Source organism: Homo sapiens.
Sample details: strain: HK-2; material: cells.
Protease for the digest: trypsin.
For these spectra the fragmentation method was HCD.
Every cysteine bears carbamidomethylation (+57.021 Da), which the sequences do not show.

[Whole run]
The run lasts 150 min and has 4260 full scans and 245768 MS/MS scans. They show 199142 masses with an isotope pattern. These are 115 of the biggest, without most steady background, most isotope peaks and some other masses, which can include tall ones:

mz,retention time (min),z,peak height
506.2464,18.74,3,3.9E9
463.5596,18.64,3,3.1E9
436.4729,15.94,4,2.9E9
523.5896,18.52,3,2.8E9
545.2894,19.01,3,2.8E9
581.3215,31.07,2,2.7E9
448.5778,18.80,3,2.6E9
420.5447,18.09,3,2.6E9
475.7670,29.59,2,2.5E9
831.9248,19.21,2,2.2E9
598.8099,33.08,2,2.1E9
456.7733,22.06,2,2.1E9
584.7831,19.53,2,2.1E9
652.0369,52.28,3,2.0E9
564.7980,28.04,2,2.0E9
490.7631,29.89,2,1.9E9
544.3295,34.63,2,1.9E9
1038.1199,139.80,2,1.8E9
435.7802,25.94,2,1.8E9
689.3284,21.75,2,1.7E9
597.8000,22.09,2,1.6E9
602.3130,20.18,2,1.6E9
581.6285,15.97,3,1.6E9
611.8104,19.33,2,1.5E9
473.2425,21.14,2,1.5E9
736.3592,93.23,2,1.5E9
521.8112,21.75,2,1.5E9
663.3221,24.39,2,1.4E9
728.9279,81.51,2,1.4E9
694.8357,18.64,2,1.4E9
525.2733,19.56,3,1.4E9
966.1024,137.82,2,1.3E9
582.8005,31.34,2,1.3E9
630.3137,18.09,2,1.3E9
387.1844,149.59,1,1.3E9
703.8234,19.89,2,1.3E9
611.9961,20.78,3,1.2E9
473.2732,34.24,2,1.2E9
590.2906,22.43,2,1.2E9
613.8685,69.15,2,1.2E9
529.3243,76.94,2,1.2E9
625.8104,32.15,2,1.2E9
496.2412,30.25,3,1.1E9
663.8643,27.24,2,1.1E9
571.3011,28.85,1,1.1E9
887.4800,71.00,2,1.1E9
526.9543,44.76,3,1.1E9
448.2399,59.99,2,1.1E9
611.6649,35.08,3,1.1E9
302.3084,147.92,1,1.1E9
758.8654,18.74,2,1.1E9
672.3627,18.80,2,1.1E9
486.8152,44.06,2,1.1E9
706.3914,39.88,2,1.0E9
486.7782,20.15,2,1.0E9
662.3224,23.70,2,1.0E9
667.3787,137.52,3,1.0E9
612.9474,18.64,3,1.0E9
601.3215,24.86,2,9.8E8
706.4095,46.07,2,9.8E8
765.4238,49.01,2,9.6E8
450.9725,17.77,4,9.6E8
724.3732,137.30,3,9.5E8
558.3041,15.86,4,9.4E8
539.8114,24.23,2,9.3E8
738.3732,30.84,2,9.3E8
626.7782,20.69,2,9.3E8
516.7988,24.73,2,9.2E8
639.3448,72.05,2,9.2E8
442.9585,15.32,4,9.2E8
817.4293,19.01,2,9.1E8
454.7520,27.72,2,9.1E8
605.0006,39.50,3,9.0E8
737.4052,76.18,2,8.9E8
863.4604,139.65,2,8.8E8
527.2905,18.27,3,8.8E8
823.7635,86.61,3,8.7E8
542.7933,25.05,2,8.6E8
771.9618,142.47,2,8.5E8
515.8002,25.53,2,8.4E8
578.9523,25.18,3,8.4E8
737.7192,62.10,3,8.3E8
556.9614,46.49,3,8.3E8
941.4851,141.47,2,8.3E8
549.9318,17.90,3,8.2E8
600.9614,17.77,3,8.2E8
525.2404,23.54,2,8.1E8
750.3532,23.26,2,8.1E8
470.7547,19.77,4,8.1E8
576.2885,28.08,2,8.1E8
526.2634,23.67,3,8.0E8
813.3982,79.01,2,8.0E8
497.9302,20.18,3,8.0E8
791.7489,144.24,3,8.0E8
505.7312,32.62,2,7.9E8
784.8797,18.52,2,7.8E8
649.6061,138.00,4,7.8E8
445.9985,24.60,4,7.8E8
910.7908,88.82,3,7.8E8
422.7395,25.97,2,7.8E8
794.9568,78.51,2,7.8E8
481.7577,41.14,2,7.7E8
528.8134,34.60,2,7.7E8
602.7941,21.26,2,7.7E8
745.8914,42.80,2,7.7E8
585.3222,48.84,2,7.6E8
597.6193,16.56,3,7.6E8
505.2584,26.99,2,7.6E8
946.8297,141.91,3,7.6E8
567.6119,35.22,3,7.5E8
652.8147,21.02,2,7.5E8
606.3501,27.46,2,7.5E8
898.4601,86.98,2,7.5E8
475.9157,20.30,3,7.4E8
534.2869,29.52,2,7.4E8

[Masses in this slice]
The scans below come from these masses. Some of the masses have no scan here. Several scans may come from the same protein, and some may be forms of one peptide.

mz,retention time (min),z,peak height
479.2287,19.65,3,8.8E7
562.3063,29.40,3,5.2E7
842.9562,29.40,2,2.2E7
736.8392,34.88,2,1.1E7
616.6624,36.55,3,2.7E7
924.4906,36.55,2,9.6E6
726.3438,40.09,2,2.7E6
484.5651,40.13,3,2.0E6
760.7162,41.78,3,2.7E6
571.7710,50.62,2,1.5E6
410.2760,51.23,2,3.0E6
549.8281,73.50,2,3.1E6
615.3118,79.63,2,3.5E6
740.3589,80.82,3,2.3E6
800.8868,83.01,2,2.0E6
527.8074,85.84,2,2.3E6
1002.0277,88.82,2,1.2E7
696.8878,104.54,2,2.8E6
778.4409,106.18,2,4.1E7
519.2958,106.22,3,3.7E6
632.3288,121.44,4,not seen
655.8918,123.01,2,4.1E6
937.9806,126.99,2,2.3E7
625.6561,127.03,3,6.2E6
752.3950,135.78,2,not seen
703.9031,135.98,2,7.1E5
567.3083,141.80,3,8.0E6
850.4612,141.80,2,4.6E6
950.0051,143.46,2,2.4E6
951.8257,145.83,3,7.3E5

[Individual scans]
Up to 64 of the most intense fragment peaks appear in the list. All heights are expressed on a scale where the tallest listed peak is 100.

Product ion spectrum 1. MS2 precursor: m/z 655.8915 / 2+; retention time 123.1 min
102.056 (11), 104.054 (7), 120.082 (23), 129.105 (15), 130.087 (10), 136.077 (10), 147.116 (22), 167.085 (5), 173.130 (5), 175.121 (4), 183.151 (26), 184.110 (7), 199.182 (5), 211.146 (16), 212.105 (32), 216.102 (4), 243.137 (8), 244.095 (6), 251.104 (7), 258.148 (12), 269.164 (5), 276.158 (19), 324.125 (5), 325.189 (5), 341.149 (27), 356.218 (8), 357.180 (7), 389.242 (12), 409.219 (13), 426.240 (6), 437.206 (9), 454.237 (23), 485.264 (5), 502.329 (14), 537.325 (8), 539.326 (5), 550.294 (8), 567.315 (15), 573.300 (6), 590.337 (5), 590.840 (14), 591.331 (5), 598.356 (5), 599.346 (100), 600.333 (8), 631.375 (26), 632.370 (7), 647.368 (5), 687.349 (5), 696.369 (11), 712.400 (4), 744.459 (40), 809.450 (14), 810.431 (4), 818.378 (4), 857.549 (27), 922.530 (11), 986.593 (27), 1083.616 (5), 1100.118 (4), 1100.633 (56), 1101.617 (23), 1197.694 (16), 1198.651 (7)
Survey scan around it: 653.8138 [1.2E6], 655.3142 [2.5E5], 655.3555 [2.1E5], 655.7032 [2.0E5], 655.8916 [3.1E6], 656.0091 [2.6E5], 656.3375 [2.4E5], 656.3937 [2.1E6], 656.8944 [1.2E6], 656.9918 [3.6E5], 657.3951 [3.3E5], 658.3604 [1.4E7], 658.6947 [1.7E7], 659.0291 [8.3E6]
Fragment matches:
y1+ +K 147.116
y2+ +E 276.158
y3+ +L 389.242
y4+ +L 502.329
y5+ +E 631.375
y6+ +I 744.459
y7+ +L 857.549
y8+ +E 986.593
y9+ +N 1100.633
y10+ +P 1197.694
y10++ 599.346
b2+ +LP 211.146
b3+ +N 325.189
b4+ +E 454.237
b5+ +L 567.315
b7+ +IE 809.450
b8+ +L 922.530
y1-H2O+ 129.105
y1-NH3+ 130.087
y2-H2O+ 258.148
y9-NH3+ 1083.616
y10-H2O++ 590.337
y10-NH3++ 590.840
b4-NH3+ 437.206
b5-NH3+ 550.294
a2+ 183.151
a4+ 426.240
a5+ 539.326
precursor-NH3++ 647.368
PN-CO internal 184.110
PN internal 212.105
NE-CO internal 216.102
EL internal 243.137
NE internal 244.095
PNE internal 341.149
NEL internal 357.180
ELIE internal 485.264
PNELIE internal 696.369
Imm-E 102.056
Match: LPNELIELLEK [99%]
Protein: Clathrin heavy chain 1 (CLTC, Q00610) (or a close relative)

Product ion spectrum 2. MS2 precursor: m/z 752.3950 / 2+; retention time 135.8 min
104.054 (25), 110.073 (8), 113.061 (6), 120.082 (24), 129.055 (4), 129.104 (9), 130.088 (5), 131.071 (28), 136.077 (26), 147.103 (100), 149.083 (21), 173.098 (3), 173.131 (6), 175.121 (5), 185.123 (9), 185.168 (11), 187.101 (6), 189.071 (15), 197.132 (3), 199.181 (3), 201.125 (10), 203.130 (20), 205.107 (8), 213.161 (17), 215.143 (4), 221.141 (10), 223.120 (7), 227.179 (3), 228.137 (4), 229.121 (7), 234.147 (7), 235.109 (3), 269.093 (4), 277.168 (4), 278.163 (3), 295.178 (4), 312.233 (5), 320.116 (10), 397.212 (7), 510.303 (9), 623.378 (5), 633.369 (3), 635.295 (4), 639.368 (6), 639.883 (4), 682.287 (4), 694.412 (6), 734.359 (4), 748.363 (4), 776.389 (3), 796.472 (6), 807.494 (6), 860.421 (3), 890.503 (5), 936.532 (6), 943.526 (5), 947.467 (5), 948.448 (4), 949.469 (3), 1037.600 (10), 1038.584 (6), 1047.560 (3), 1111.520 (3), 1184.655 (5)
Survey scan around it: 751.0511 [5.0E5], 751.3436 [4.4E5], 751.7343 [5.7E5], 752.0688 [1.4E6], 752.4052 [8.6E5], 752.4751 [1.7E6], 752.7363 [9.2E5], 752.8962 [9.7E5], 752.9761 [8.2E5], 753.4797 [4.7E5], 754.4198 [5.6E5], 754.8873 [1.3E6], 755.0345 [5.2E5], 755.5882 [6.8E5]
Fragment matches:
y2+ +SK 234.147
y3+ +Y 397.212
y4+ +L 510.303
y5+ +I 623.378
y6+ +A 694.412
y7+ +L 807.494
y8+ +E 936.532
y9+ +T 1037.600
y10+ +F 1184.655
b2+ +MG 189.071
b3+ +M 320.116
y1-H2O+ 129.104
y1-NH3+ 130.088
Imm-M 104.054
Imm-F 120.082
Imm-Y 136.077
Match: MGMFTELAILYSK [99%]
Protein: Clathrin heavy chain 1 (CLTC, Q00610) (or a close relative)

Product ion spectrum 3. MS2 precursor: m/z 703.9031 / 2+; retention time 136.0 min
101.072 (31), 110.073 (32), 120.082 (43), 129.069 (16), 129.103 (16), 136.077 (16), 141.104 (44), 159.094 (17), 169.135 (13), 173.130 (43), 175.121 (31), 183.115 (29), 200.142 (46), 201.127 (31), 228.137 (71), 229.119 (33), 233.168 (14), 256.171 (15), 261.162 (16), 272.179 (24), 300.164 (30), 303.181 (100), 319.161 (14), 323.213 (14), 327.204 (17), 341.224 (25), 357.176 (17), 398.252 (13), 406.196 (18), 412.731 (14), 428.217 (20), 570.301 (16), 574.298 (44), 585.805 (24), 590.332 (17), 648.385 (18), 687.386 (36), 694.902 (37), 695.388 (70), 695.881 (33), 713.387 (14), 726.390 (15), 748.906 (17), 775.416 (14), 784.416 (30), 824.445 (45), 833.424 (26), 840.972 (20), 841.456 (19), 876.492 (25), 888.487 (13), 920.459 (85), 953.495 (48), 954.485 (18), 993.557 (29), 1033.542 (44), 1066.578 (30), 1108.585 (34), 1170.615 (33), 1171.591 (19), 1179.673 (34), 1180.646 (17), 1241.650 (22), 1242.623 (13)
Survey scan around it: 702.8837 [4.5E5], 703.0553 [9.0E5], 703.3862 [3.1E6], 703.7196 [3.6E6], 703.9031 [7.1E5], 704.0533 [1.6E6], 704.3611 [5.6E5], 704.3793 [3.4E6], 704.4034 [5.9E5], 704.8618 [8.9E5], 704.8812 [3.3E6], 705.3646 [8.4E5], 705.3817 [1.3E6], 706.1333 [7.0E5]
Fragment matches:
y1+ +R 175.121
y5+ 574.298
y6+ +I 687.386
y7+ +H 824.445
y7++ 412.731
y8+ +E 953.495
y9+ +I 1066.578
y10+ +L 1179.673
y10++ 590.332
b2+ +QV 228.137
b3+ +L 341.224
b3-H2O+ 323.213
a1+ 101.072
a2+ 200.142
precursor-H2O++ 694.902
precursor-NH3++ 695.388
Imm-H 110.073
Match: QVLIEHIGNLDR [99%]
Protein: Clathrin heavy chain 1 (CLTC, Q00610) (or a close relative)

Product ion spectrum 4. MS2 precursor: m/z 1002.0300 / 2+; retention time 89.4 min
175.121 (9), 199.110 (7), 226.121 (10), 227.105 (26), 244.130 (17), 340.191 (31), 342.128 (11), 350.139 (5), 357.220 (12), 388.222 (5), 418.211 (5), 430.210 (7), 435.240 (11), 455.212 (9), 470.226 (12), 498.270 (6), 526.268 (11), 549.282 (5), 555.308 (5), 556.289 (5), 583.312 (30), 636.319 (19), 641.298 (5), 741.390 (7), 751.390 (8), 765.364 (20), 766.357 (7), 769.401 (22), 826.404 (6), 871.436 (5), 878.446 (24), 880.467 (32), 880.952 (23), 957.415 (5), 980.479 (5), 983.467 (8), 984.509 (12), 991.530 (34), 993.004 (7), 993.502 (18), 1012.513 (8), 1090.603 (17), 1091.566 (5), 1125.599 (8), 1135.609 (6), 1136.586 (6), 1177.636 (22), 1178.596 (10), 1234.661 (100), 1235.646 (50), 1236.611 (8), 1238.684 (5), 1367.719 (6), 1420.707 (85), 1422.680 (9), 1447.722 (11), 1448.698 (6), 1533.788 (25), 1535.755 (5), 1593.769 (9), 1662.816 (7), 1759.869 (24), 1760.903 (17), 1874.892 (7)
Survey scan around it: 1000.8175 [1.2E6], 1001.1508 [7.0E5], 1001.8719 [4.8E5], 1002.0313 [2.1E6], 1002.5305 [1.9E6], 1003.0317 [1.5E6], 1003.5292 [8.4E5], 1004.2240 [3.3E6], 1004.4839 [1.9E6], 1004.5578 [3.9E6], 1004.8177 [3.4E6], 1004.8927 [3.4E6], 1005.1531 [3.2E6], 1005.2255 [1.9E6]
Fragment matches:
y1+ +R 175.121
y3+ +PY 435.240
y4+ +N 549.282
y5+ +S 636.319
y6+ +E 765.364
y7+ +L 878.446
y8+ +L 991.530
y9+ +V 1090.603
y10+ +S 1177.636
y11+ +G 1234.661
y12+ +W 1420.707
y13+ +L 1533.788
y14+ +E 1662.816
y15+ +P 1759.869
y15++ 880.467
y16+ +D 1874.892
b2+ +KD 244.130
b4+ +PE 470.226
b5+ +L 583.312
b6+ +W 769.401
b7+ +G 826.404
b9+ +SV 1012.513
b10+ +L 1125.599
b11+ +L 1238.684
b12+ +E 1367.719
y3-NH3+ 418.211
y15-H2O++ 871.436
b2-H2O+ 226.121
b2-NH3+ 227.105
b6-H2O+ 751.390
precursor-H2O++ 993.004
precursor-NH3++ 993.502
PEL internal 340.191
WGSV internal 430.210
PELW internal 526.268
Match: KDPELWGSVLLESNPYR [99%]
Protein: Clathrin heavy chain 1 (CLTC, Q00610)

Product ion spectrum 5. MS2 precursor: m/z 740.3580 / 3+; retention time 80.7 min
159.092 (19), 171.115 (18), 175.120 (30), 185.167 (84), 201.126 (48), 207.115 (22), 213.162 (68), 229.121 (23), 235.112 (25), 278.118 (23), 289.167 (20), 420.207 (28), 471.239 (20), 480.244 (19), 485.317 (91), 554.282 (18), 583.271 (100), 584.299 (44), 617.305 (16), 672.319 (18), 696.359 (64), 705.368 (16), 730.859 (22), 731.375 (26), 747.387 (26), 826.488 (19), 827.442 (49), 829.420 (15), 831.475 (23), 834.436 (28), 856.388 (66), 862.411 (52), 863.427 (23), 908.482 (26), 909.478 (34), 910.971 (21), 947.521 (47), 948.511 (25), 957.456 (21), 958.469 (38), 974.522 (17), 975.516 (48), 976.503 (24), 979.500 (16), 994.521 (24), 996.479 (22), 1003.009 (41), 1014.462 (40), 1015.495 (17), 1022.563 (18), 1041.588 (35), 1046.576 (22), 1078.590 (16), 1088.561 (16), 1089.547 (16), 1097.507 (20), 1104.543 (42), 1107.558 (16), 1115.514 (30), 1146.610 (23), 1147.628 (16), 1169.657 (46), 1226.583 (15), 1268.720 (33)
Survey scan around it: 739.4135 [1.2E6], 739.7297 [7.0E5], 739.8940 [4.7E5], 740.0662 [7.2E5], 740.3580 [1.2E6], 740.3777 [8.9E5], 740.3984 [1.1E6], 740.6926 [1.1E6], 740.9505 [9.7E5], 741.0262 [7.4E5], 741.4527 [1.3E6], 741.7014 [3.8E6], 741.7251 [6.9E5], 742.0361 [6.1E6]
Fragment matches:
y1+ +R 175.120
y2+ +N 289.167
y3+ +M 420.207
y4+ +Y 583.271
y5+ +I 696.359
y6+ +C 856.388
y8+ +GT 1014.462
y9+ +T 1115.514
b4+ 471.239
b6+ +LY 747.387
b7+ +D 862.411
b8+ +L 975.516
b9+ +E 1104.543
y9-H2O+ 1097.507
Match: GYIHLYDLETGTCIYMNR [99%]
Protein: Clathrin heavy chain 1 (CLTC, Q00610)

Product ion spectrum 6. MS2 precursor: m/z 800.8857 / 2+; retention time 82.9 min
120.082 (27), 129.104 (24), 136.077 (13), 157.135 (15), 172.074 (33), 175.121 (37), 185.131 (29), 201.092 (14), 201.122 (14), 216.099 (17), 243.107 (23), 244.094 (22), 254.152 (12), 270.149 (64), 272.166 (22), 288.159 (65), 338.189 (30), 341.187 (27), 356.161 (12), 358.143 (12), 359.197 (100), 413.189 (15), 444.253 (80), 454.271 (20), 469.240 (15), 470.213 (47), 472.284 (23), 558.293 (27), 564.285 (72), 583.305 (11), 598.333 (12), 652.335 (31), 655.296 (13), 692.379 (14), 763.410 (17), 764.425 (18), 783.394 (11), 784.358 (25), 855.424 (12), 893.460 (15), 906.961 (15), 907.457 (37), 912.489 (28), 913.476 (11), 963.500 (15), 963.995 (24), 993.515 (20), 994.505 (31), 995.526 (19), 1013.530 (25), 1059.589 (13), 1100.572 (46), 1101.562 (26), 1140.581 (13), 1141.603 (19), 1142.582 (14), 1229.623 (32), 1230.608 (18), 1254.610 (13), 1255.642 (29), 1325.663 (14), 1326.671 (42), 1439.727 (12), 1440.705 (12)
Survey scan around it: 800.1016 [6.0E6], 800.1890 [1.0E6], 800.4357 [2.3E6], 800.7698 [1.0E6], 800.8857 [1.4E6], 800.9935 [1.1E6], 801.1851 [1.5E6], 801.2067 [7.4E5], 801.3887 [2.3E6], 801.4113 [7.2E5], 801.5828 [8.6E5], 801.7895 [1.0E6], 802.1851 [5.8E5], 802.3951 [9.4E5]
Fragment matches:
y1+ +R 175.121
y5+ 652.335
y7+ +LF 912.489
y8+ +T 1013.530
y9+ +S 1100.572
y10+ +E 1229.623
b2+ +GN 172.074
y8-H2O+ 995.526
b8-H2O+ 784.358
Imm-F 120.082
Match: GNAEESTLFCFAVR [99%]
Protein: Clathrin heavy chain 1 (CLTC, Q00610)

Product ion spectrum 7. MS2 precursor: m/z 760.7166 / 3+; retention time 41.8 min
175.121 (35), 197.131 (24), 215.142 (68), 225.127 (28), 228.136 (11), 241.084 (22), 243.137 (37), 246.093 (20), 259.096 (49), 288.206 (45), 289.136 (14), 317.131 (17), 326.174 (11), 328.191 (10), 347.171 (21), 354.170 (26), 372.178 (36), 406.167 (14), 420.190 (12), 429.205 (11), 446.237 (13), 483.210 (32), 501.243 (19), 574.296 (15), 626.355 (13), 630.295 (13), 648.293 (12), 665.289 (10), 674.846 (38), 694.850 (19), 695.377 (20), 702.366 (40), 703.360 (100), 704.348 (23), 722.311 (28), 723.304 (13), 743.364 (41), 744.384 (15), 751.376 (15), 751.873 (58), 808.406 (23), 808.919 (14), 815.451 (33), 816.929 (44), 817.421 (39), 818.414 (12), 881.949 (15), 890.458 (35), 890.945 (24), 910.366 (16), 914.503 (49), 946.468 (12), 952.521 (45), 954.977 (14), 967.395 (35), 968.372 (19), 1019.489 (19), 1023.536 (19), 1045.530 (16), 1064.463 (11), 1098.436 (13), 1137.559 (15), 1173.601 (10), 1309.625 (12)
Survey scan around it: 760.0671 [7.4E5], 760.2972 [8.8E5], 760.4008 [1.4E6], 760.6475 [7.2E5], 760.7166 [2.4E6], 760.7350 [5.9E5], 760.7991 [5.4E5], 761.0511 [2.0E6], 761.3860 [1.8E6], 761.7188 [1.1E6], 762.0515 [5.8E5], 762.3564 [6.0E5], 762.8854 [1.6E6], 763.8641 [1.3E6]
Fragment matches:
y1+ +R 175.121
y3+ +GD 347.171
y4+ +V 446.237
y5+ +Q 574.296
y6+ +Q 702.366
y7+ +I 815.451
y8+ +H 952.521
y9+ +A 1023.536
y10+ +N 1137.559
y12++ +PN 674.846
y13++ +G 703.360
y15++ +IN 816.929
y16++ +F 890.458
y17++ +E 954.977
y18++ +E 1019.489
b2+ +EL 243.137
b3+ +E 372.178
b5+ +EF 648.293
y4-NH3+ 429.205
y13-NH3++ 694.850
y14-H2O++ 751.376
y14-NH3++ 751.873
y15-NH3++ 808.406
y16-NH3++ 881.949
y17-NH3++ 946.468
b2-H2O+ 225.127
b3-H2O+ 354.170
b4-H2O+ 483.210
b5-H2O+ 630.295
b6-H2O+ 743.364
a2+ 215.142
IN internal 228.136
EE-H2O internal 241.084
EE internal 259.096
EEF internal 406.167
Match: ELEEFINGPNNAHIQQVGDR [99%]
Protein: Clathrin heavy chain 1 (CLTC, Q00610)

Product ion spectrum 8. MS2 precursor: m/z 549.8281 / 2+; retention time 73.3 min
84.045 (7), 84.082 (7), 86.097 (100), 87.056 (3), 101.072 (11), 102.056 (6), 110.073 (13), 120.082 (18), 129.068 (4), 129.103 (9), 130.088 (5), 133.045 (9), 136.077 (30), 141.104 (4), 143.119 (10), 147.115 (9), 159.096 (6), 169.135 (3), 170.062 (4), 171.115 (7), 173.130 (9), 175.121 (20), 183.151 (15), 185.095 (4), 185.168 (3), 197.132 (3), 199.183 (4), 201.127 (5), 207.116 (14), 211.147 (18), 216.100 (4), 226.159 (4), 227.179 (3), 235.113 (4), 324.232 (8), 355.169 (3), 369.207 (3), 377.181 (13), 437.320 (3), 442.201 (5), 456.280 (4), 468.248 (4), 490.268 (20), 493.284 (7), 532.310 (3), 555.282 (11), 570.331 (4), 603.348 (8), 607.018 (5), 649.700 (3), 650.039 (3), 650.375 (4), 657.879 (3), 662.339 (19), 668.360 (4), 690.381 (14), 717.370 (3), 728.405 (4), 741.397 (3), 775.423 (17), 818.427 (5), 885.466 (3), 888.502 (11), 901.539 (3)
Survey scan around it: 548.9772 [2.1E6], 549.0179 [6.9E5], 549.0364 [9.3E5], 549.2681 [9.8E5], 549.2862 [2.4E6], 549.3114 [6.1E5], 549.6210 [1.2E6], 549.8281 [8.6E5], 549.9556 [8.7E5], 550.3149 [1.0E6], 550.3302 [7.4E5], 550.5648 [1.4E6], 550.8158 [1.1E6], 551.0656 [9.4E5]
Fragment matches:
y1+ +R 175.121
y5+ 662.339
y6+ +I 775.423
y7+ +L 888.502
y8++ +P 493.284
b2+ +LP 211.147
b3+ +L 324.232
b4+ +I 437.320
a2+ 183.151
Imm-L/I 86.097
Imm-C(cam) 133.045
Match: LPLIIVCDR [98%]
Protein: Clathrin heavy chain 1 (CLTC, Q00610) (or a close relative)

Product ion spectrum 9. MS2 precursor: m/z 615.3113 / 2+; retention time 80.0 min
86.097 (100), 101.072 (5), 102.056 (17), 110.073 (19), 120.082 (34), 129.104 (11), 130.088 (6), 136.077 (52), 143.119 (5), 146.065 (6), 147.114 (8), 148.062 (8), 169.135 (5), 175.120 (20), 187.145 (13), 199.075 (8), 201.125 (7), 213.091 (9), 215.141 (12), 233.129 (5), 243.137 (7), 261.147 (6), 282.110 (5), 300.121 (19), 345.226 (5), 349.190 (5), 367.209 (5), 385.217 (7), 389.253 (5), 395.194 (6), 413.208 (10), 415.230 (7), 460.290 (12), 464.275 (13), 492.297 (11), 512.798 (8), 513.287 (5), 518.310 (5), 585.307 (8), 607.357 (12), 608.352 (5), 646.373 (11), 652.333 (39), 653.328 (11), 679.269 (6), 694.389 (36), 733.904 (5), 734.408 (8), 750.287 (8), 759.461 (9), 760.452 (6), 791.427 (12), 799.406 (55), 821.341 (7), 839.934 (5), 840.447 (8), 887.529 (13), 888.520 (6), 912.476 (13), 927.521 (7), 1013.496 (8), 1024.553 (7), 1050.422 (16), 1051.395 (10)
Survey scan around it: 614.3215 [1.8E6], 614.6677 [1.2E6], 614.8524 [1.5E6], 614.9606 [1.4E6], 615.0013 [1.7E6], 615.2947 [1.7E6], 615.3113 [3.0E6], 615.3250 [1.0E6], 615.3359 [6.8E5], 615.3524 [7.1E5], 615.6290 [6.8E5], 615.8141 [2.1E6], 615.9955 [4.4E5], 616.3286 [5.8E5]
Compared with scan 6, this peptide measures about 371.15 Da lighter. Recurring here: scan 6's y1+, y5+ and y7+.
Fragment matches:
y1+ +R 175.120
y3+ +AV 345.226
y4+ +F 492.297
y5+ +C 652.333
y6+ +F 799.406
y7+ +L 912.476
b2-H2O+ 199.075
b3-H2O+ 300.121
b4-H2O+ 413.208
a1+ 102.056
TL-CO internal 187.145
TL internal 215.141
Imm-L/I 86.097
Imm-F 120.082
Match: ESTLFCFAVR [99%]
Protein: Clathrin heavy chain 1 (CLTC, Q00610)

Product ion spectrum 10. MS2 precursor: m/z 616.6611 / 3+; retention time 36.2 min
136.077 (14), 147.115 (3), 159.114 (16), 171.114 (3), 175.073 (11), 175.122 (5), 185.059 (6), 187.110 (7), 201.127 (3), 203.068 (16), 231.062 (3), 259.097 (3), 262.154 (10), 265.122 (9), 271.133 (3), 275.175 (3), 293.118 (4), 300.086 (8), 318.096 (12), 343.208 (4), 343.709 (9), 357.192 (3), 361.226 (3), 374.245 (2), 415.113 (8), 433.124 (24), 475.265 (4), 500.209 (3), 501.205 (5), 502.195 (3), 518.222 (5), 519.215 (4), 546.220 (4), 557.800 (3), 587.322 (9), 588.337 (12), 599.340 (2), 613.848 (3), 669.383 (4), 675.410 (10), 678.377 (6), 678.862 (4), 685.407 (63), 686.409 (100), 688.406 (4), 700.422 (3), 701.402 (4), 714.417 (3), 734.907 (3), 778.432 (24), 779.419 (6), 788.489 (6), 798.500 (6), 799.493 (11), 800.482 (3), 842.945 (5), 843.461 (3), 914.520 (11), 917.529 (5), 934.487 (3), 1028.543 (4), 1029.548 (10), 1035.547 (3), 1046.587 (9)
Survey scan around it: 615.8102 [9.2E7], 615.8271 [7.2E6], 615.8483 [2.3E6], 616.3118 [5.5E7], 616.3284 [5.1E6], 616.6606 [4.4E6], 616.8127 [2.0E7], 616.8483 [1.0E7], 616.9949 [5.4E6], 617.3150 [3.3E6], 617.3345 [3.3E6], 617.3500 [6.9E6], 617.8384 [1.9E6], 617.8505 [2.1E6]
Fragment matches:
y1+ +R 175.122
y6+ 700.422
y10++ 613.848
y11++ +E 678.377
y12++ +L 734.907
y13++ +S 778.432
y14++ +E 842.945
b2+ +YE 293.118
a2+ 265.122
Imm-Y 136.077
Match: YESLELCRPVLQQGR [90%]
Protein: Clathrin heavy chain 1 (CLTC, Q00610)

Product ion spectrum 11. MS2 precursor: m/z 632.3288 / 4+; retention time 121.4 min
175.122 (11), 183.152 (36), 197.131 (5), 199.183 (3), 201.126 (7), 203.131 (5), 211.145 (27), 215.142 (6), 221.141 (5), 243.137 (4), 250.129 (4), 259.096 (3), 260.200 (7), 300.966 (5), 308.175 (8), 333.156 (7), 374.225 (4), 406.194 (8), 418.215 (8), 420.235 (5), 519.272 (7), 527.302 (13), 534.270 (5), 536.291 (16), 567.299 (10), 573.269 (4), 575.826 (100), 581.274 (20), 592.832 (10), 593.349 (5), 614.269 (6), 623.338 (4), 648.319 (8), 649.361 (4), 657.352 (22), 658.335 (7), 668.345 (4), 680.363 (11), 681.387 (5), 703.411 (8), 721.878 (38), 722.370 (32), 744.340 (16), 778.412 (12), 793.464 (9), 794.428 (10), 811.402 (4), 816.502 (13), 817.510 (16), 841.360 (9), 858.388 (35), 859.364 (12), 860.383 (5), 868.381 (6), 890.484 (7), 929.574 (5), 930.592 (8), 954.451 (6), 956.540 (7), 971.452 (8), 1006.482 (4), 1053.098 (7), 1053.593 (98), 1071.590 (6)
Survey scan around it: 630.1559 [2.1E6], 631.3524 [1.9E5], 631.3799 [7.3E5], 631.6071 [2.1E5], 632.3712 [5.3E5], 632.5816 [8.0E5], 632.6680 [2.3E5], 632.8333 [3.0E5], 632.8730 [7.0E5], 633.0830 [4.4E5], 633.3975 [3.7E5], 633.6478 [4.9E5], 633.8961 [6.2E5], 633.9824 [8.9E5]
Fragment matches:
y1+ +R 175.122
y3+ +QD 418.215
y4+ +Y 581.274
y5+ +Y 744.340
y6+ +N 858.388
y7+ +I 971.452
y15++ 954.451
b3+ +GLH 308.175
b10+ 1071.590
b10++ 536.291
b11++ +L 592.832
b12++ +E 657.352
b13++ +E 721.878
b14++ +L 778.412
b14+++ 519.272
y6-NH3+ 841.360
y8-NH3++ 534.270
Match: GLHIVVHADELEELINYYQDR [99%]
Protein: Clathrin heavy chain 1 (CLTC, Q00610)

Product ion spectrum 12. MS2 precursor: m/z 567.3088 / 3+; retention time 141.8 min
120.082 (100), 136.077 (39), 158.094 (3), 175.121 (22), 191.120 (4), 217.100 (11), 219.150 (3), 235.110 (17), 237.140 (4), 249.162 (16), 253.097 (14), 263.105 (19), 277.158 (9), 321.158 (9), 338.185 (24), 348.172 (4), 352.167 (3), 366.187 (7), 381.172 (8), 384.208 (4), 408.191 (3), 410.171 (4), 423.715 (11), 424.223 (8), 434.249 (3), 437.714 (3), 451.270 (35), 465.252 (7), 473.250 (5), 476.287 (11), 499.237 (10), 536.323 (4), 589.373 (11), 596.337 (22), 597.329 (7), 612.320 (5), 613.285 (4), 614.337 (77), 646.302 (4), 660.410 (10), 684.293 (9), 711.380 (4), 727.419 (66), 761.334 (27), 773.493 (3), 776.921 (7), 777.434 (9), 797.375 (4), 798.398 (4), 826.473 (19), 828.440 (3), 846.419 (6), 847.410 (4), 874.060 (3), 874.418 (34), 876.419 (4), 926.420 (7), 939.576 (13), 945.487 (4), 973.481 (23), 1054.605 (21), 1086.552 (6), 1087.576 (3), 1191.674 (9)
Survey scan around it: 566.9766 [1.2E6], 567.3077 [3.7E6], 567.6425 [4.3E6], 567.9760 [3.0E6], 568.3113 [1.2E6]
Fragment matches:
y1+ +R 175.121
y2+ +Y 338.185
y3+ +L 451.270
y4+ +Y 614.337
y5+ +L 727.419
y7+ +LV 939.576
y8+ +D 1054.605
y9+ +H 1191.674
y9++ 596.337
y12++ +DFV 776.921
b2+ +FD 263.105
b3+ +F 410.171
b5+ +VH 646.302
b6+ +D 761.334
b6++ 381.172
b7+ +L 874.418
b7++ 437.714
b8+ +V 973.481
y1-NH3+ 158.094
y2-NH3+ 321.158
y3-NH3+ 434.249
a2+ 235.110
a7+ 846.419
a8+ 945.487
LY-CO internal 249.162
HD internal 253.097
LY internal 277.158
VHD internal 352.167
FVH internal 384.208
VHDL internal 465.252
DFVH internal 499.237
Imm-F 120.082
Imm-Y 136.077
Match: FDFVHDLVLYLYR [99%]
Protein: Clathrin heavy chain 1 (CLTC, Q00610)

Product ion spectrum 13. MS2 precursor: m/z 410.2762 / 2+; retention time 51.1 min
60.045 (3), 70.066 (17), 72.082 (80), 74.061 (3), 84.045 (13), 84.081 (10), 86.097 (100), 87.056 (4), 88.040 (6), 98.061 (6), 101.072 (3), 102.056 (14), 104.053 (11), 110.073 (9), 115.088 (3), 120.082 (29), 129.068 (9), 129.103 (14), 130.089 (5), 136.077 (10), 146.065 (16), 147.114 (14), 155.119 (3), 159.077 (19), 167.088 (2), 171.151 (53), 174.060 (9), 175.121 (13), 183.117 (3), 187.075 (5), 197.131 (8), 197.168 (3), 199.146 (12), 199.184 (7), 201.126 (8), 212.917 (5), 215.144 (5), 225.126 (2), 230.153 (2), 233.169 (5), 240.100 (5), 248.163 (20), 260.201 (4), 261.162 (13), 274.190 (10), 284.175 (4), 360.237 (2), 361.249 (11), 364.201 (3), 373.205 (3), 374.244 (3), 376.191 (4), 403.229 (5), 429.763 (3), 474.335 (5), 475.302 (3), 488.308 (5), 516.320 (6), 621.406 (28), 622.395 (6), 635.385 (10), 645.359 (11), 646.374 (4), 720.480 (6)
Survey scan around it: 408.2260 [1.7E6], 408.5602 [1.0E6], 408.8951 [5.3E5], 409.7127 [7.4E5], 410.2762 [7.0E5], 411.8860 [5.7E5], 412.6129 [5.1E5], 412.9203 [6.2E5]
Fragment matches:
y1+ +K 147.114
y2+ +T 248.163
y3+ +I 361.249
y4+ +L 474.335
y5+ +F 621.406
y6+ +V 720.480
b2+ +VV 199.146
y1-H2O+ 129.103
y1-NH3+ 130.089
y2-H2O+ 230.153
a2+ 171.151
FL-CO internal 233.169
FL internal 261.162
Imm-V 72.082
Imm-T 74.061
Imm-K-NH3 84.081
Imm-L/I 86.097
Imm-F 120.082
Match: VVFLITK [98%]
Protein: Clathrin heavy chain 1 (CLTC, Q00610)

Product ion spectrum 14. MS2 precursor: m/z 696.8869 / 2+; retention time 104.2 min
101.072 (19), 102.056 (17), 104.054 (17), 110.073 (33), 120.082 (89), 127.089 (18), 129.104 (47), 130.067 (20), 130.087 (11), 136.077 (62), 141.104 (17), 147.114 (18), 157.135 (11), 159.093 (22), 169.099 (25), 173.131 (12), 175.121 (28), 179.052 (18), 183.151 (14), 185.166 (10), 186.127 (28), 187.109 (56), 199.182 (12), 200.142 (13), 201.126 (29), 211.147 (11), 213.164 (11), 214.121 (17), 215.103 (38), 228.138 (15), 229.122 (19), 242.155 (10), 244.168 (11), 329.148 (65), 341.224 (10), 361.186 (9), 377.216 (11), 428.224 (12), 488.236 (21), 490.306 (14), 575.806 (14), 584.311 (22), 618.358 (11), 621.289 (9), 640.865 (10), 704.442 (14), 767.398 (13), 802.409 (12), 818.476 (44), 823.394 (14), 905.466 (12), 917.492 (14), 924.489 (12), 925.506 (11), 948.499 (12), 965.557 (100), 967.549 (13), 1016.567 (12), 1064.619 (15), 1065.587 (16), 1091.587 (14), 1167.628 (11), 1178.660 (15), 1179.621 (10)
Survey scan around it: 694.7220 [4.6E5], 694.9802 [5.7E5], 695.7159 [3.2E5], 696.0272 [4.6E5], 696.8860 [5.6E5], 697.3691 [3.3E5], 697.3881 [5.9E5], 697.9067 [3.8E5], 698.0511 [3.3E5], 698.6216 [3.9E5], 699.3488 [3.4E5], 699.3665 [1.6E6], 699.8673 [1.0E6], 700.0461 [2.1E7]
Fragment matches:
y1+ +R 175.121
y3+ +TT 377.216
y4+ +L 490.306
y6+ +TI 704.442
y7+ +N 818.476
y8+ +F 965.557
y9+ +V 1064.619
y10+ +N 1178.660
b2+ +DV 215.103
b3+ +N 329.148
b4+ +V 428.224
b9+ 1016.567
y8-NH3+ 948.499
a2+ 187.109
Imm-F 120.082
Match: DVNVFNTILTTR [99%]
Protein: Annexin A1 (ANXA1, P04083)

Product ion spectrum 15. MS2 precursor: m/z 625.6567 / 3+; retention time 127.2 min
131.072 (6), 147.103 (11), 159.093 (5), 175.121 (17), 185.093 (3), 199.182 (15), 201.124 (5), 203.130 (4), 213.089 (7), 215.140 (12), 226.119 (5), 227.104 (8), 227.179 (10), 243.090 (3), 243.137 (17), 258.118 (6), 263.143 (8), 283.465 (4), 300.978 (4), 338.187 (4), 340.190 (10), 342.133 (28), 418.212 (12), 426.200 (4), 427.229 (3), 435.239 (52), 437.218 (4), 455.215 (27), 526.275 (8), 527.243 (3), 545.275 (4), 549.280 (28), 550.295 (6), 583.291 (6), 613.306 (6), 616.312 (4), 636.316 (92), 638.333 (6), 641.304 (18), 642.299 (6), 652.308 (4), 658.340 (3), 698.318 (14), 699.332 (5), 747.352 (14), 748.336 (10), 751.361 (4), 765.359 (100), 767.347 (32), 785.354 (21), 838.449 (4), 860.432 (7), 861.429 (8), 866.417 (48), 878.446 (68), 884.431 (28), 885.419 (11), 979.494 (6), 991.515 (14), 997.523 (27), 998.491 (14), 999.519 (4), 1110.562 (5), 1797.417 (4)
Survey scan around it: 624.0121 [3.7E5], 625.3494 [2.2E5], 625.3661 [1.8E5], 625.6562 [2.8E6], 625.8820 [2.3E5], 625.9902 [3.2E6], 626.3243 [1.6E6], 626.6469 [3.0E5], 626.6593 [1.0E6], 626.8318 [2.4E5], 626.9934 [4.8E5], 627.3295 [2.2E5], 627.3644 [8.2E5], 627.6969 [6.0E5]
Compared with scan 4, this peptide measures about 128.10 Da lighter. The peaks in common include scan 4's y1+, y3+, y4+, y5+, y6+, y7+ and y8+. Shifted by that mass: scan 4's b4+ to 342.133 (b3+ here), b5+ to 455.215 (b4+ here), b6+ to 641.304 (b5+ here), b7+ to 698.318 (b6+ here), b9+ to 884.431 (b8+ here).
Fragment matches:
y1+ +R 175.121
y2+ +Y 338.187
y3+ +P 435.239
y4+ +N 549.280
y5+ +S 636.316
y6+ +E 765.359
y7+ +L 878.446
y8+ +L 991.515
b2+ +DP 213.089
b3+ +E 342.133
b4+ +L 455.215
b5+ +W 641.304
b6+ +G 698.318
b7+ +S 785.354
b8+ +V 884.431
b9+ +L 997.523
y3-NH3+ 418.212
y6-H2O+ 747.352
y6-NH3+ 748.336
y7-H2O+ 860.432
y7-NH3+ 861.429
b7-H2O+ 767.347
b8-H2O+ 866.417
b9-H2O+ 979.494
a2+ 185.093
a5+ 613.306
LL-CO internal 199.182
EL-CO internal 215.140
PE internal 227.104
LL internal 227.179
EL internal 243.137
PEL internal 340.190
PELW internal 526.275
PELWG internal 583.291
Imm-W 159.093
Match: DPELWGSVLLESNPYR [99%]
Protein: Clathrin heavy chain 1 (CLTC, Q00610)

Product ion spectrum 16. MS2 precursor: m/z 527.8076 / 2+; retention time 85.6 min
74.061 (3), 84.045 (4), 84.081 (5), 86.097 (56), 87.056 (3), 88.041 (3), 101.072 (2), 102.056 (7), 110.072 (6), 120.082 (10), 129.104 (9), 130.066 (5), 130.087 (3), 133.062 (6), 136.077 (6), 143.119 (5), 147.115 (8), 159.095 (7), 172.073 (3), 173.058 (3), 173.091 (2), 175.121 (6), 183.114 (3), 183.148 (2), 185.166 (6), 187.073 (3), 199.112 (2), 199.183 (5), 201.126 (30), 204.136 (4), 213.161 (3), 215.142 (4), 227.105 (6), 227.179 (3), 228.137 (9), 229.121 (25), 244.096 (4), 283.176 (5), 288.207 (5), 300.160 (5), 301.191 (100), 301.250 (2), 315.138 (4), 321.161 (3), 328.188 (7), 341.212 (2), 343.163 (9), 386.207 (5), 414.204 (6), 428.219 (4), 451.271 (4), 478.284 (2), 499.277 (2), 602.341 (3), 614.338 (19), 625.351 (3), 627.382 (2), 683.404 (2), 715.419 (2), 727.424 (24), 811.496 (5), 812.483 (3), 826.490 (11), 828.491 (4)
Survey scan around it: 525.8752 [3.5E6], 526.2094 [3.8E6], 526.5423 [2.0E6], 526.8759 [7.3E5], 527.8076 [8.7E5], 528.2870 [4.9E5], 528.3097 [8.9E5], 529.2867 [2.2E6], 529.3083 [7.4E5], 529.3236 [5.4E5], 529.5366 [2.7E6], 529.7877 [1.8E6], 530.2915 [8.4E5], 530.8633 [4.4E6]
Against scan 12, this peptide measures about 645.30 Da lighter. The peaks in common include scan 12's y1+, y3+, y4+ and y5+. Shifted by that mass: scan 12's b7+ to 229.121 (b2+ here).
Fragment matches:
y1+ +R 175.121
y3+ +LY 451.271
y4+ +Y 614.338
y5+ +L 727.424
y6+ +V 826.490
b2+ +DL 229.121
b3+ +V 328.188
y2-NH3+ 321.161
a1+ 88.041
a2+ 201.126
Imm-L/I 86.097
Imm-Y 136.077
Match: DLVLYLYR [98%]
Protein: Clathrin heavy chain 1 (CLTC, Q00610) (or a close relative)

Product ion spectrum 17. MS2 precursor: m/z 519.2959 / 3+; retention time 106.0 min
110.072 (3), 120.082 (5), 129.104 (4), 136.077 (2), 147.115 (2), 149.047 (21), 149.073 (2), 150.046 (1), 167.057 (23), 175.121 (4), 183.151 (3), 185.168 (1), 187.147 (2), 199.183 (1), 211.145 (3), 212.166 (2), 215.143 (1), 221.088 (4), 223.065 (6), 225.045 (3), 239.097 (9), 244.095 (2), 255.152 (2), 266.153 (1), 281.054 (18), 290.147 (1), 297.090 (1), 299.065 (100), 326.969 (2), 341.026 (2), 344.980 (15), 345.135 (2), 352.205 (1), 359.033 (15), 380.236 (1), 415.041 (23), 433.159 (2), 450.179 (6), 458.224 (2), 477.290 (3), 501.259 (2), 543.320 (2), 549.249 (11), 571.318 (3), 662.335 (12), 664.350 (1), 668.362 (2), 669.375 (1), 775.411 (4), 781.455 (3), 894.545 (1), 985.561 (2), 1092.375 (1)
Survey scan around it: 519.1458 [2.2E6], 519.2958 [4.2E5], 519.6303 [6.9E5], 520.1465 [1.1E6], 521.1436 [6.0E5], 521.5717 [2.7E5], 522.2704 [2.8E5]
Against scan 8, this peptide measures about 457.22 Da heavier. Shared peaks include that scan's y1+, y5+ and y6+. Shifted by that mass: that scan's b2+ to 668.362 (b6+ here), b3+ to 781.455 (b7+ here), b4+ to 894.545 (b8+ here).
Fragment matches:
y1+ +R 175.121
y2+ +D 290.147
y3+ +C 450.179
y4+ +V 549.249
y5+ +I 662.335
y6+ +I 775.411
y8+ +PL 985.561
b2+ +LT 215.143
b4+ +DQ 458.224
b5+ +L 571.318
b6+ +P 668.362
b7+ +L 781.455
b8+ +I 894.545
y3-NH3+ 433.159
a2+ 187.147
a5+ 543.320
Match: LTDQLPLIIVCDR [99%]
Protein: Clathrin heavy chain 1 (CLTC, Q00610) (or a close relative)

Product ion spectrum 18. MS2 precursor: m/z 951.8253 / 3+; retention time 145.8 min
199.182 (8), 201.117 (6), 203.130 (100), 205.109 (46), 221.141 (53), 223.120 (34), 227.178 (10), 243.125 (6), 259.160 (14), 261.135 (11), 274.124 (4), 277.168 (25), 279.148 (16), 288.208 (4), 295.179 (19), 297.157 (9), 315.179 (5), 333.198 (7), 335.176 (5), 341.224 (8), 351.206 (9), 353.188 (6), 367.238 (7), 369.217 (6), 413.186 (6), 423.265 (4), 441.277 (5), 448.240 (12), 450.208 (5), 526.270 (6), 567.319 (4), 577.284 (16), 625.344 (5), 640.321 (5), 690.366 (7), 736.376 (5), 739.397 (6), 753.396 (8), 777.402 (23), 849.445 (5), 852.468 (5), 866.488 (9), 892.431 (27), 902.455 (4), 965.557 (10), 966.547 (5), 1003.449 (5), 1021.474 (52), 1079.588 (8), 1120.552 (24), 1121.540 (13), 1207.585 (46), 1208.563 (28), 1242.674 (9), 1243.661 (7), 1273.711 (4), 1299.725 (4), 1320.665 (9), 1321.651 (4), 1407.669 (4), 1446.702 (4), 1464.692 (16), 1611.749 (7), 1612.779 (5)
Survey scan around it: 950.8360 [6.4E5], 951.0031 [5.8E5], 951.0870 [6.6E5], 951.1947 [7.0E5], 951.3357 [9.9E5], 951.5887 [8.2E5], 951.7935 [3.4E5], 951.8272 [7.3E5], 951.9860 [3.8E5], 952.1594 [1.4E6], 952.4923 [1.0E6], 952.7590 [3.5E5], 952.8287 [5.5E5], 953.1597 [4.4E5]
Fragment matches:
y2+ +LR 288.208
y3+ +C 448.240
y4+ +E 577.284
y5+ +L 690.366
y6+ +S 777.402
y7+ +D 892.431
y8+ +E 1021.474
y9+ +V 1120.552
y10+ +S 1207.585
y11+ +L 1320.665
y12+ +S 1407.669
y13+ +G 1464.692
y14+ +F 1611.749
y20++ 1208.563
b2+ +LL 227.178
b3+ +N 341.224
b5+ +PE 567.319
b6+ +W 753.396
b7+ +L 866.488
b8+ +V 965.557
b9+ +N 1079.588
b10+ +Y 1242.674
y8-H2O+ 1003.449
y13-H2O+ 1446.702
b6-NH3+ 736.376
b7-NH3+ 849.445
a2+ 199.182
CL internal 274.124
PEW internal 413.186
PEWL internal 526.270
PEWLV internal 625.344
Match: LLNPEWLVNYFGSLSVEDSLECLR [99%]
Protein: Clathrin heavy chain 1 (CLTC, Q00610)

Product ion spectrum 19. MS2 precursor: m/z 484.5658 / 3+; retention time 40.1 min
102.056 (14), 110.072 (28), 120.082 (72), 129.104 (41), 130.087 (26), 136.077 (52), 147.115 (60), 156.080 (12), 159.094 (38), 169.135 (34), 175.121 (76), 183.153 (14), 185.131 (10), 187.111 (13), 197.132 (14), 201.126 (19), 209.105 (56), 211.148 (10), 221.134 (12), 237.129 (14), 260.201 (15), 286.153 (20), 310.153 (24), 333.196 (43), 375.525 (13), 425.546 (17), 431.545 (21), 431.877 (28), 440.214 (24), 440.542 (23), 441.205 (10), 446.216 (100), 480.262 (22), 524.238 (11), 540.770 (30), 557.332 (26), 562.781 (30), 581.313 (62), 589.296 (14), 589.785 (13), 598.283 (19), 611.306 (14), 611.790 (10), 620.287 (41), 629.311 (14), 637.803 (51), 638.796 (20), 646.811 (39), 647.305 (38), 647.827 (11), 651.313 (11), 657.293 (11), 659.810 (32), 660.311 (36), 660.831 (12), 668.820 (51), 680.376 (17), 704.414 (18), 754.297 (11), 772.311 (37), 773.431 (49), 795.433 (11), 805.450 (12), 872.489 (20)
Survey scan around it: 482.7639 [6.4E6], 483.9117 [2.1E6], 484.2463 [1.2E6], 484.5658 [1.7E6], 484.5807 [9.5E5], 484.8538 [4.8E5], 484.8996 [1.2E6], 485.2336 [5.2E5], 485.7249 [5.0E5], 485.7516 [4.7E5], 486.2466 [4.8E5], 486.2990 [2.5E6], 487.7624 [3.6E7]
Fragment matches:
y1+ +K 147.115
y2+ +W 333.196
y3+ +F 480.262
y4+ +T 581.313
y5+ +V 680.376
b2+ +AH 209.105
b3+ +T 310.153
b7+ 772.311
y1-H2O+ 129.104
y1-NH3+ 130.087
b5-H2O+ 524.238
b7-H2O+ 754.297
Imm-H 110.072
Imm-F 120.082
Imm-W 159.094
Match: AHTMTDDVTFWK [98%]
Protein: Clathrin heavy chain 1 (CLTC, Q00610)

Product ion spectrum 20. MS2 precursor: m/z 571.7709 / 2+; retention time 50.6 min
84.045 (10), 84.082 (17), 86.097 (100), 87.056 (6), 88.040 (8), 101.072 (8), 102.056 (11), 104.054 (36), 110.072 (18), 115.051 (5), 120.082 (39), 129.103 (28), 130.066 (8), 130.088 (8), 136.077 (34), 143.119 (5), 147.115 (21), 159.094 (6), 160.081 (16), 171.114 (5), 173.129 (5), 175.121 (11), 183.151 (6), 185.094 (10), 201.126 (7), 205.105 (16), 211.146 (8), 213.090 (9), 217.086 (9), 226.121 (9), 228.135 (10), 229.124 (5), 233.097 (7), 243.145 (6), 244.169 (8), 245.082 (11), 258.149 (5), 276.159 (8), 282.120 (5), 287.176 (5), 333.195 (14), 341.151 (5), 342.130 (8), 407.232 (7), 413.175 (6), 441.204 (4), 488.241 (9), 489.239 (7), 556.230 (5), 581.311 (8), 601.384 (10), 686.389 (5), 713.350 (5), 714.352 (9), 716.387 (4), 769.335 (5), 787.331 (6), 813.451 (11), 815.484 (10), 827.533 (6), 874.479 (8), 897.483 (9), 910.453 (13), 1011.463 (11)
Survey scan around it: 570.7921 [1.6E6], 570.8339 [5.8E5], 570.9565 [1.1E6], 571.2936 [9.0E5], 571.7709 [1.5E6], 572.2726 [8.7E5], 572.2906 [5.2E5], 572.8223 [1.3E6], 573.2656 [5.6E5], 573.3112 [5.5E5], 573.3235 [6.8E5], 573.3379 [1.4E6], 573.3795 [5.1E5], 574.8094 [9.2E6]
Against scan 19, the neutral mass is about 309.15 Da lighter. The peaks in common include scan 19's y1+, y2+ and y4+.
Fragment matches:
y1+ +K 147.115
y2+ +W 333.195
y4+ +TF 581.311
b2+ +MT 233.097
y1-H2O+ 129.103
y1-NH3+ 130.088
a2+ 205.105
Imm-K-NH3 84.082
Imm-D 88.040
Imm-M 104.054
Imm-F 120.082
Imm-W 159.094
Match: MTDDVTFWK [80%]; alternatively anything else [20%]
Protein: Clathrin heavy chain 1 (CLTC, Q00610), if the peptide is right

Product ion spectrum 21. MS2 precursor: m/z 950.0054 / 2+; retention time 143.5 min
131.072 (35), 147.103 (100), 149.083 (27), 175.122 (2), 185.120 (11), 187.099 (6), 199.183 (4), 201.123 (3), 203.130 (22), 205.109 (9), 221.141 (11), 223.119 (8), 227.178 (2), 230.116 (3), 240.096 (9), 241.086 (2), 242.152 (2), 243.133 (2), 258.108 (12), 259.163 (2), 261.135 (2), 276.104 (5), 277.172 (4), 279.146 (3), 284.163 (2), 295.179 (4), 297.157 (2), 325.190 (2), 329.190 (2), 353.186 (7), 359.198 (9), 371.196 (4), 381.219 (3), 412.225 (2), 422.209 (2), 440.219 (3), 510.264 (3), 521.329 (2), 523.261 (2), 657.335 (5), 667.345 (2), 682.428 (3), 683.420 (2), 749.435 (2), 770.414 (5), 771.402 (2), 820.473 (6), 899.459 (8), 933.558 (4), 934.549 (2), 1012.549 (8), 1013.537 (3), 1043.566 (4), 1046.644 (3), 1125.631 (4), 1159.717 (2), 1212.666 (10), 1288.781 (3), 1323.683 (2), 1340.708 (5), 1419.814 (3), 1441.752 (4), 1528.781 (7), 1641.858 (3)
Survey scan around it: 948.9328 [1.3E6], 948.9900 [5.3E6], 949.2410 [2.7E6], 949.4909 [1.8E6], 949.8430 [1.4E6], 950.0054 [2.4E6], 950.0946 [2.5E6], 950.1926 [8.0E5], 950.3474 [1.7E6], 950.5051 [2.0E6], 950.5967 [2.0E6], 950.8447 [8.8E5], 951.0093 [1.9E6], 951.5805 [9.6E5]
Fragment matches:
y3+ +SFK 381.219
y4+ +E 510.264
y5+ +F 657.335
y6+ +L 770.414
y7+ +E 899.459
y8+ +I 1012.549
y9+ +L 1125.631
y10+ +S 1212.666
y11+ +Q 1340.708
y12+ +T 1441.752
y13+ +S 1528.781
y14+ +L 1641.858
b2+ +EQ 258.108
b3+ +L 371.196
y11-NH3+ 1323.683
b2-H2O+ 240.096
b2-NH3+ 241.086
b3-H2O+ 353.186
b4-H2O+ 440.219
a2+ 230.116
Match: EQLSTQSLIELFESFK [99%]
Protein: Clathrin heavy chain 1 (CLTC, Q00610)

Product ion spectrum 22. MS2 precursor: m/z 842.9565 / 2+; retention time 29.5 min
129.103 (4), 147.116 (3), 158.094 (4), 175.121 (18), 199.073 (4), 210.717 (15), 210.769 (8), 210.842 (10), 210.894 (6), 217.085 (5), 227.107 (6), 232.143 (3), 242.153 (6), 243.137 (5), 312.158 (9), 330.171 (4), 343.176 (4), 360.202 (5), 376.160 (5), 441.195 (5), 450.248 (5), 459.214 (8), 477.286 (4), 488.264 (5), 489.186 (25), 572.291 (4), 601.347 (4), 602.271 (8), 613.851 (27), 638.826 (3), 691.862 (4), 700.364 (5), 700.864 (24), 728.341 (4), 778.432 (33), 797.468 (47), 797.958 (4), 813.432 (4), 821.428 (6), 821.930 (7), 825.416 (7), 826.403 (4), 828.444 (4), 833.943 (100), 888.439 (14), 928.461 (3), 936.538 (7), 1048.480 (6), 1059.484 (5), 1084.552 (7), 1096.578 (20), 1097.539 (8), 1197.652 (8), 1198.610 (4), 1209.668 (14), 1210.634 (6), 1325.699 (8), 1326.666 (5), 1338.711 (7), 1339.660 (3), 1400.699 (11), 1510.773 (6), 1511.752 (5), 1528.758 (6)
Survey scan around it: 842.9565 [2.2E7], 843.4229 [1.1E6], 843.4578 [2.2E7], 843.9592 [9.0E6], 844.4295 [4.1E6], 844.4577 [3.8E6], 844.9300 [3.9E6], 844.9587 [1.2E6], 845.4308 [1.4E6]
Against scan 10, the neutral mass is about 163.06 Da lighter. Shared peaks include scan 10's y1+, y10++ and y13++.
Fragment matches:
y1+ +R 175.121
y2+ +G 232.143
y3+ +Q 360.202
y4+ +Q 488.264
y5+ +L 601.347
y7+ +PV 797.468
y8++ +R 477.286
y10++ +LC 613.851
y13++ +SLE 778.432
b2+ +ES 217.085
b3+ +L 330.171
b4+ +E 459.214
b5+ +L 572.291
b7+ +CR 888.439
b9+ +PV 1084.552
b10+ +L 1197.652
b11+ +Q 1325.699
b13+ +QG 1510.773
y1-NH3+ 158.094
y3-NH3+ 343.176
y8-NH3+ 936.538
y9-NH3+ 1096.578
y10-NH3+ 1209.668
y11-NH3+ 1338.711
b2-H2O+ 199.073
b3-H2O+ 312.158
b4-H2O+ 441.195
precursor-H2O++ 833.943
LQ internal 242.153
LE internal 243.137
Match: ESLELCRPVLQQGR [99%]
Protein: Clathrin heavy chain 1 (CLTC, Q00610)

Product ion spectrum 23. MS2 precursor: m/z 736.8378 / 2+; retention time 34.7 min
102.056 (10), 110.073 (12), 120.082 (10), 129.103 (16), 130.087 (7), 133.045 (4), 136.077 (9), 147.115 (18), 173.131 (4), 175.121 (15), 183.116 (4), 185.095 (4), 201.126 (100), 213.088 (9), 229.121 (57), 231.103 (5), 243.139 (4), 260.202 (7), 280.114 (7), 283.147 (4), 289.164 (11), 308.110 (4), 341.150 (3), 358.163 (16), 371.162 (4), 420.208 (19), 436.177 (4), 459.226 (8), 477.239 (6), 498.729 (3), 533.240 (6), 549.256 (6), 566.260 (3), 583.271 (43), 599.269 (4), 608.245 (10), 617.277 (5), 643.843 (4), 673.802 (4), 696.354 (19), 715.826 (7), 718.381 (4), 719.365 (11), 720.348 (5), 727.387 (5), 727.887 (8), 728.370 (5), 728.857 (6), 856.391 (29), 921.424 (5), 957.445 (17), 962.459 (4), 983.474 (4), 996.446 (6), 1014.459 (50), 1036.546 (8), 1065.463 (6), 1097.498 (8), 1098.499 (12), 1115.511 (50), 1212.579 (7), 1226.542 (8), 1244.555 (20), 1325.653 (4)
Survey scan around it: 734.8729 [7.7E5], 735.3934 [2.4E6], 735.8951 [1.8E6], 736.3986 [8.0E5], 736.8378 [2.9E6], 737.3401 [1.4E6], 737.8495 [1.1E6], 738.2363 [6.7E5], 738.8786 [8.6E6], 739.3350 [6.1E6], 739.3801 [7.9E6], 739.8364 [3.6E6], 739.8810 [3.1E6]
Relative to scan 5, this peptide measures about 746.39 Da lighter. Recurring here: scan 5's y1+, y2+, y3+, y4+, y5+, y6+, y8+ and y9+. Moved by the same mass: scan 5's b8+ to 229.121 (b2+ here).
Fragment matches:
y1+ +R 175.121
y2+ +N 289.164
y3+ +M 420.208
y4+ +Y 583.271
y5+ +I 696.354
y6+ +C 856.391
y7+ +T 957.445
y8+ +G 1014.459
y9+ +T 1115.511
y10+ +E 1244.555
b2+ +DL 229.121
b3+ +E 358.163
b6+ +TGT 617.277
y8-H2O+ 996.446
y8-H2O++ 498.729
y9-H2O+ 1097.498
y9-H2O++ 549.256
y10-H2O+ 1226.542
b6-H2O+ 599.269
a2+ 201.126
Imm-E 102.056
Imm-C(cam) 133.045
Imm-Y 136.077
Match: DLETGTCIYMNR [99%]
Protein: Clathrin heavy chain 1 (CLTC, Q00610)

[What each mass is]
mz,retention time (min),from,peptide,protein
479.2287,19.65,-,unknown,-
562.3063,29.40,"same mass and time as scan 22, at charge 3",ESLELCRPVLQQGR,CLTC
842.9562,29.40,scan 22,ESLELCRPVLQQGR,CLTC
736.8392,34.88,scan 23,DLETGTCIYMNR,CLTC
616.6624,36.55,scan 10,YESLELCRPVLQQGR,CLTC
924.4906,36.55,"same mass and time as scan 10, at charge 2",YESLELCRPVLQQGR,CLTC
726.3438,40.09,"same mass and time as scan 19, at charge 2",AHTMTDDVTFWK,CLTC
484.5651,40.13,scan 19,AHTMTDDVTFWK,CLTC
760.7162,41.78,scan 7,ELEEFINGPNNAHIQQVGDR,CLTC
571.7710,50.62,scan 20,MTDDVTFWK (uncertain),"CLTC, if the peptide is right"
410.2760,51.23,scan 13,VVFLITK,CLTC
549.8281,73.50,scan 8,LPLIIVCDR,CLTC (or a close relative)
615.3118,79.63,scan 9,ESTLFCFAVR,CLTC
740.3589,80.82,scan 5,GYIHLYDLETGTCIYMNR,CLTC
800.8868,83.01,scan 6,GNAEESTLFCFAVR,CLTC
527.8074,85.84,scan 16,DLVLYLYR,CLTC (or a close relative)
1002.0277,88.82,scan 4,KDPELWGSVLLESNPYR,CLTC
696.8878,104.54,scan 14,DVNVFNTILTTR,ANXA1
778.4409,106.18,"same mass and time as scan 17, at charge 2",LTDQLPLIIVCDR,CLTC (or a close relative)
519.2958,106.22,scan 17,LTDQLPLIIVCDR,CLTC (or a close relative)
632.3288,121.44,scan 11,GLHIVVHADELEELINYYQDR,CLTC
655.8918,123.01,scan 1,LPNELIELLEK,CLTC (or a close relative)
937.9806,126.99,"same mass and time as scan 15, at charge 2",DPELWGSVLLESNPYR,CLTC
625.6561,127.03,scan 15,DPELWGSVLLESNPYR,CLTC
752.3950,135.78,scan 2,MGMFTELAILYSK,CLTC (or a close relative)
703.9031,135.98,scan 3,QVLIEHIGNLDR,CLTC (or a close relative)
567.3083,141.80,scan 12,FDFVHDLVLYLYR,CLTC
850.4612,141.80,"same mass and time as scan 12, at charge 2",FDFVHDLVLYLYR,CLTC
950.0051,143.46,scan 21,EQLSTQSLIELFESFK,CLTC
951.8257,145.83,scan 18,LLNPEWLVNYFGSLSVEDSLECLR,CLTC

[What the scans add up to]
- Scans 1, 2, 3, 4, 5, 6, 7, 8, 9, 10, 11, 12, 13, 15, 16, 17, 18, 19, 21, 22 and 23: 21 peptides of Clathrin heavy chain 1 (CLTC, Q00610). These scans cover residues 101-112, 208-221, 272-278, 280-297, 430-444, 645-668, 691-706, 768-793, 951-967, 1000-1010, 1083-1094, 1185-1204, 1273-1293 and 1314-1326 of its 1675 residues. 6 of the peptides could also come from a close relative. Scan 20 may belong here too.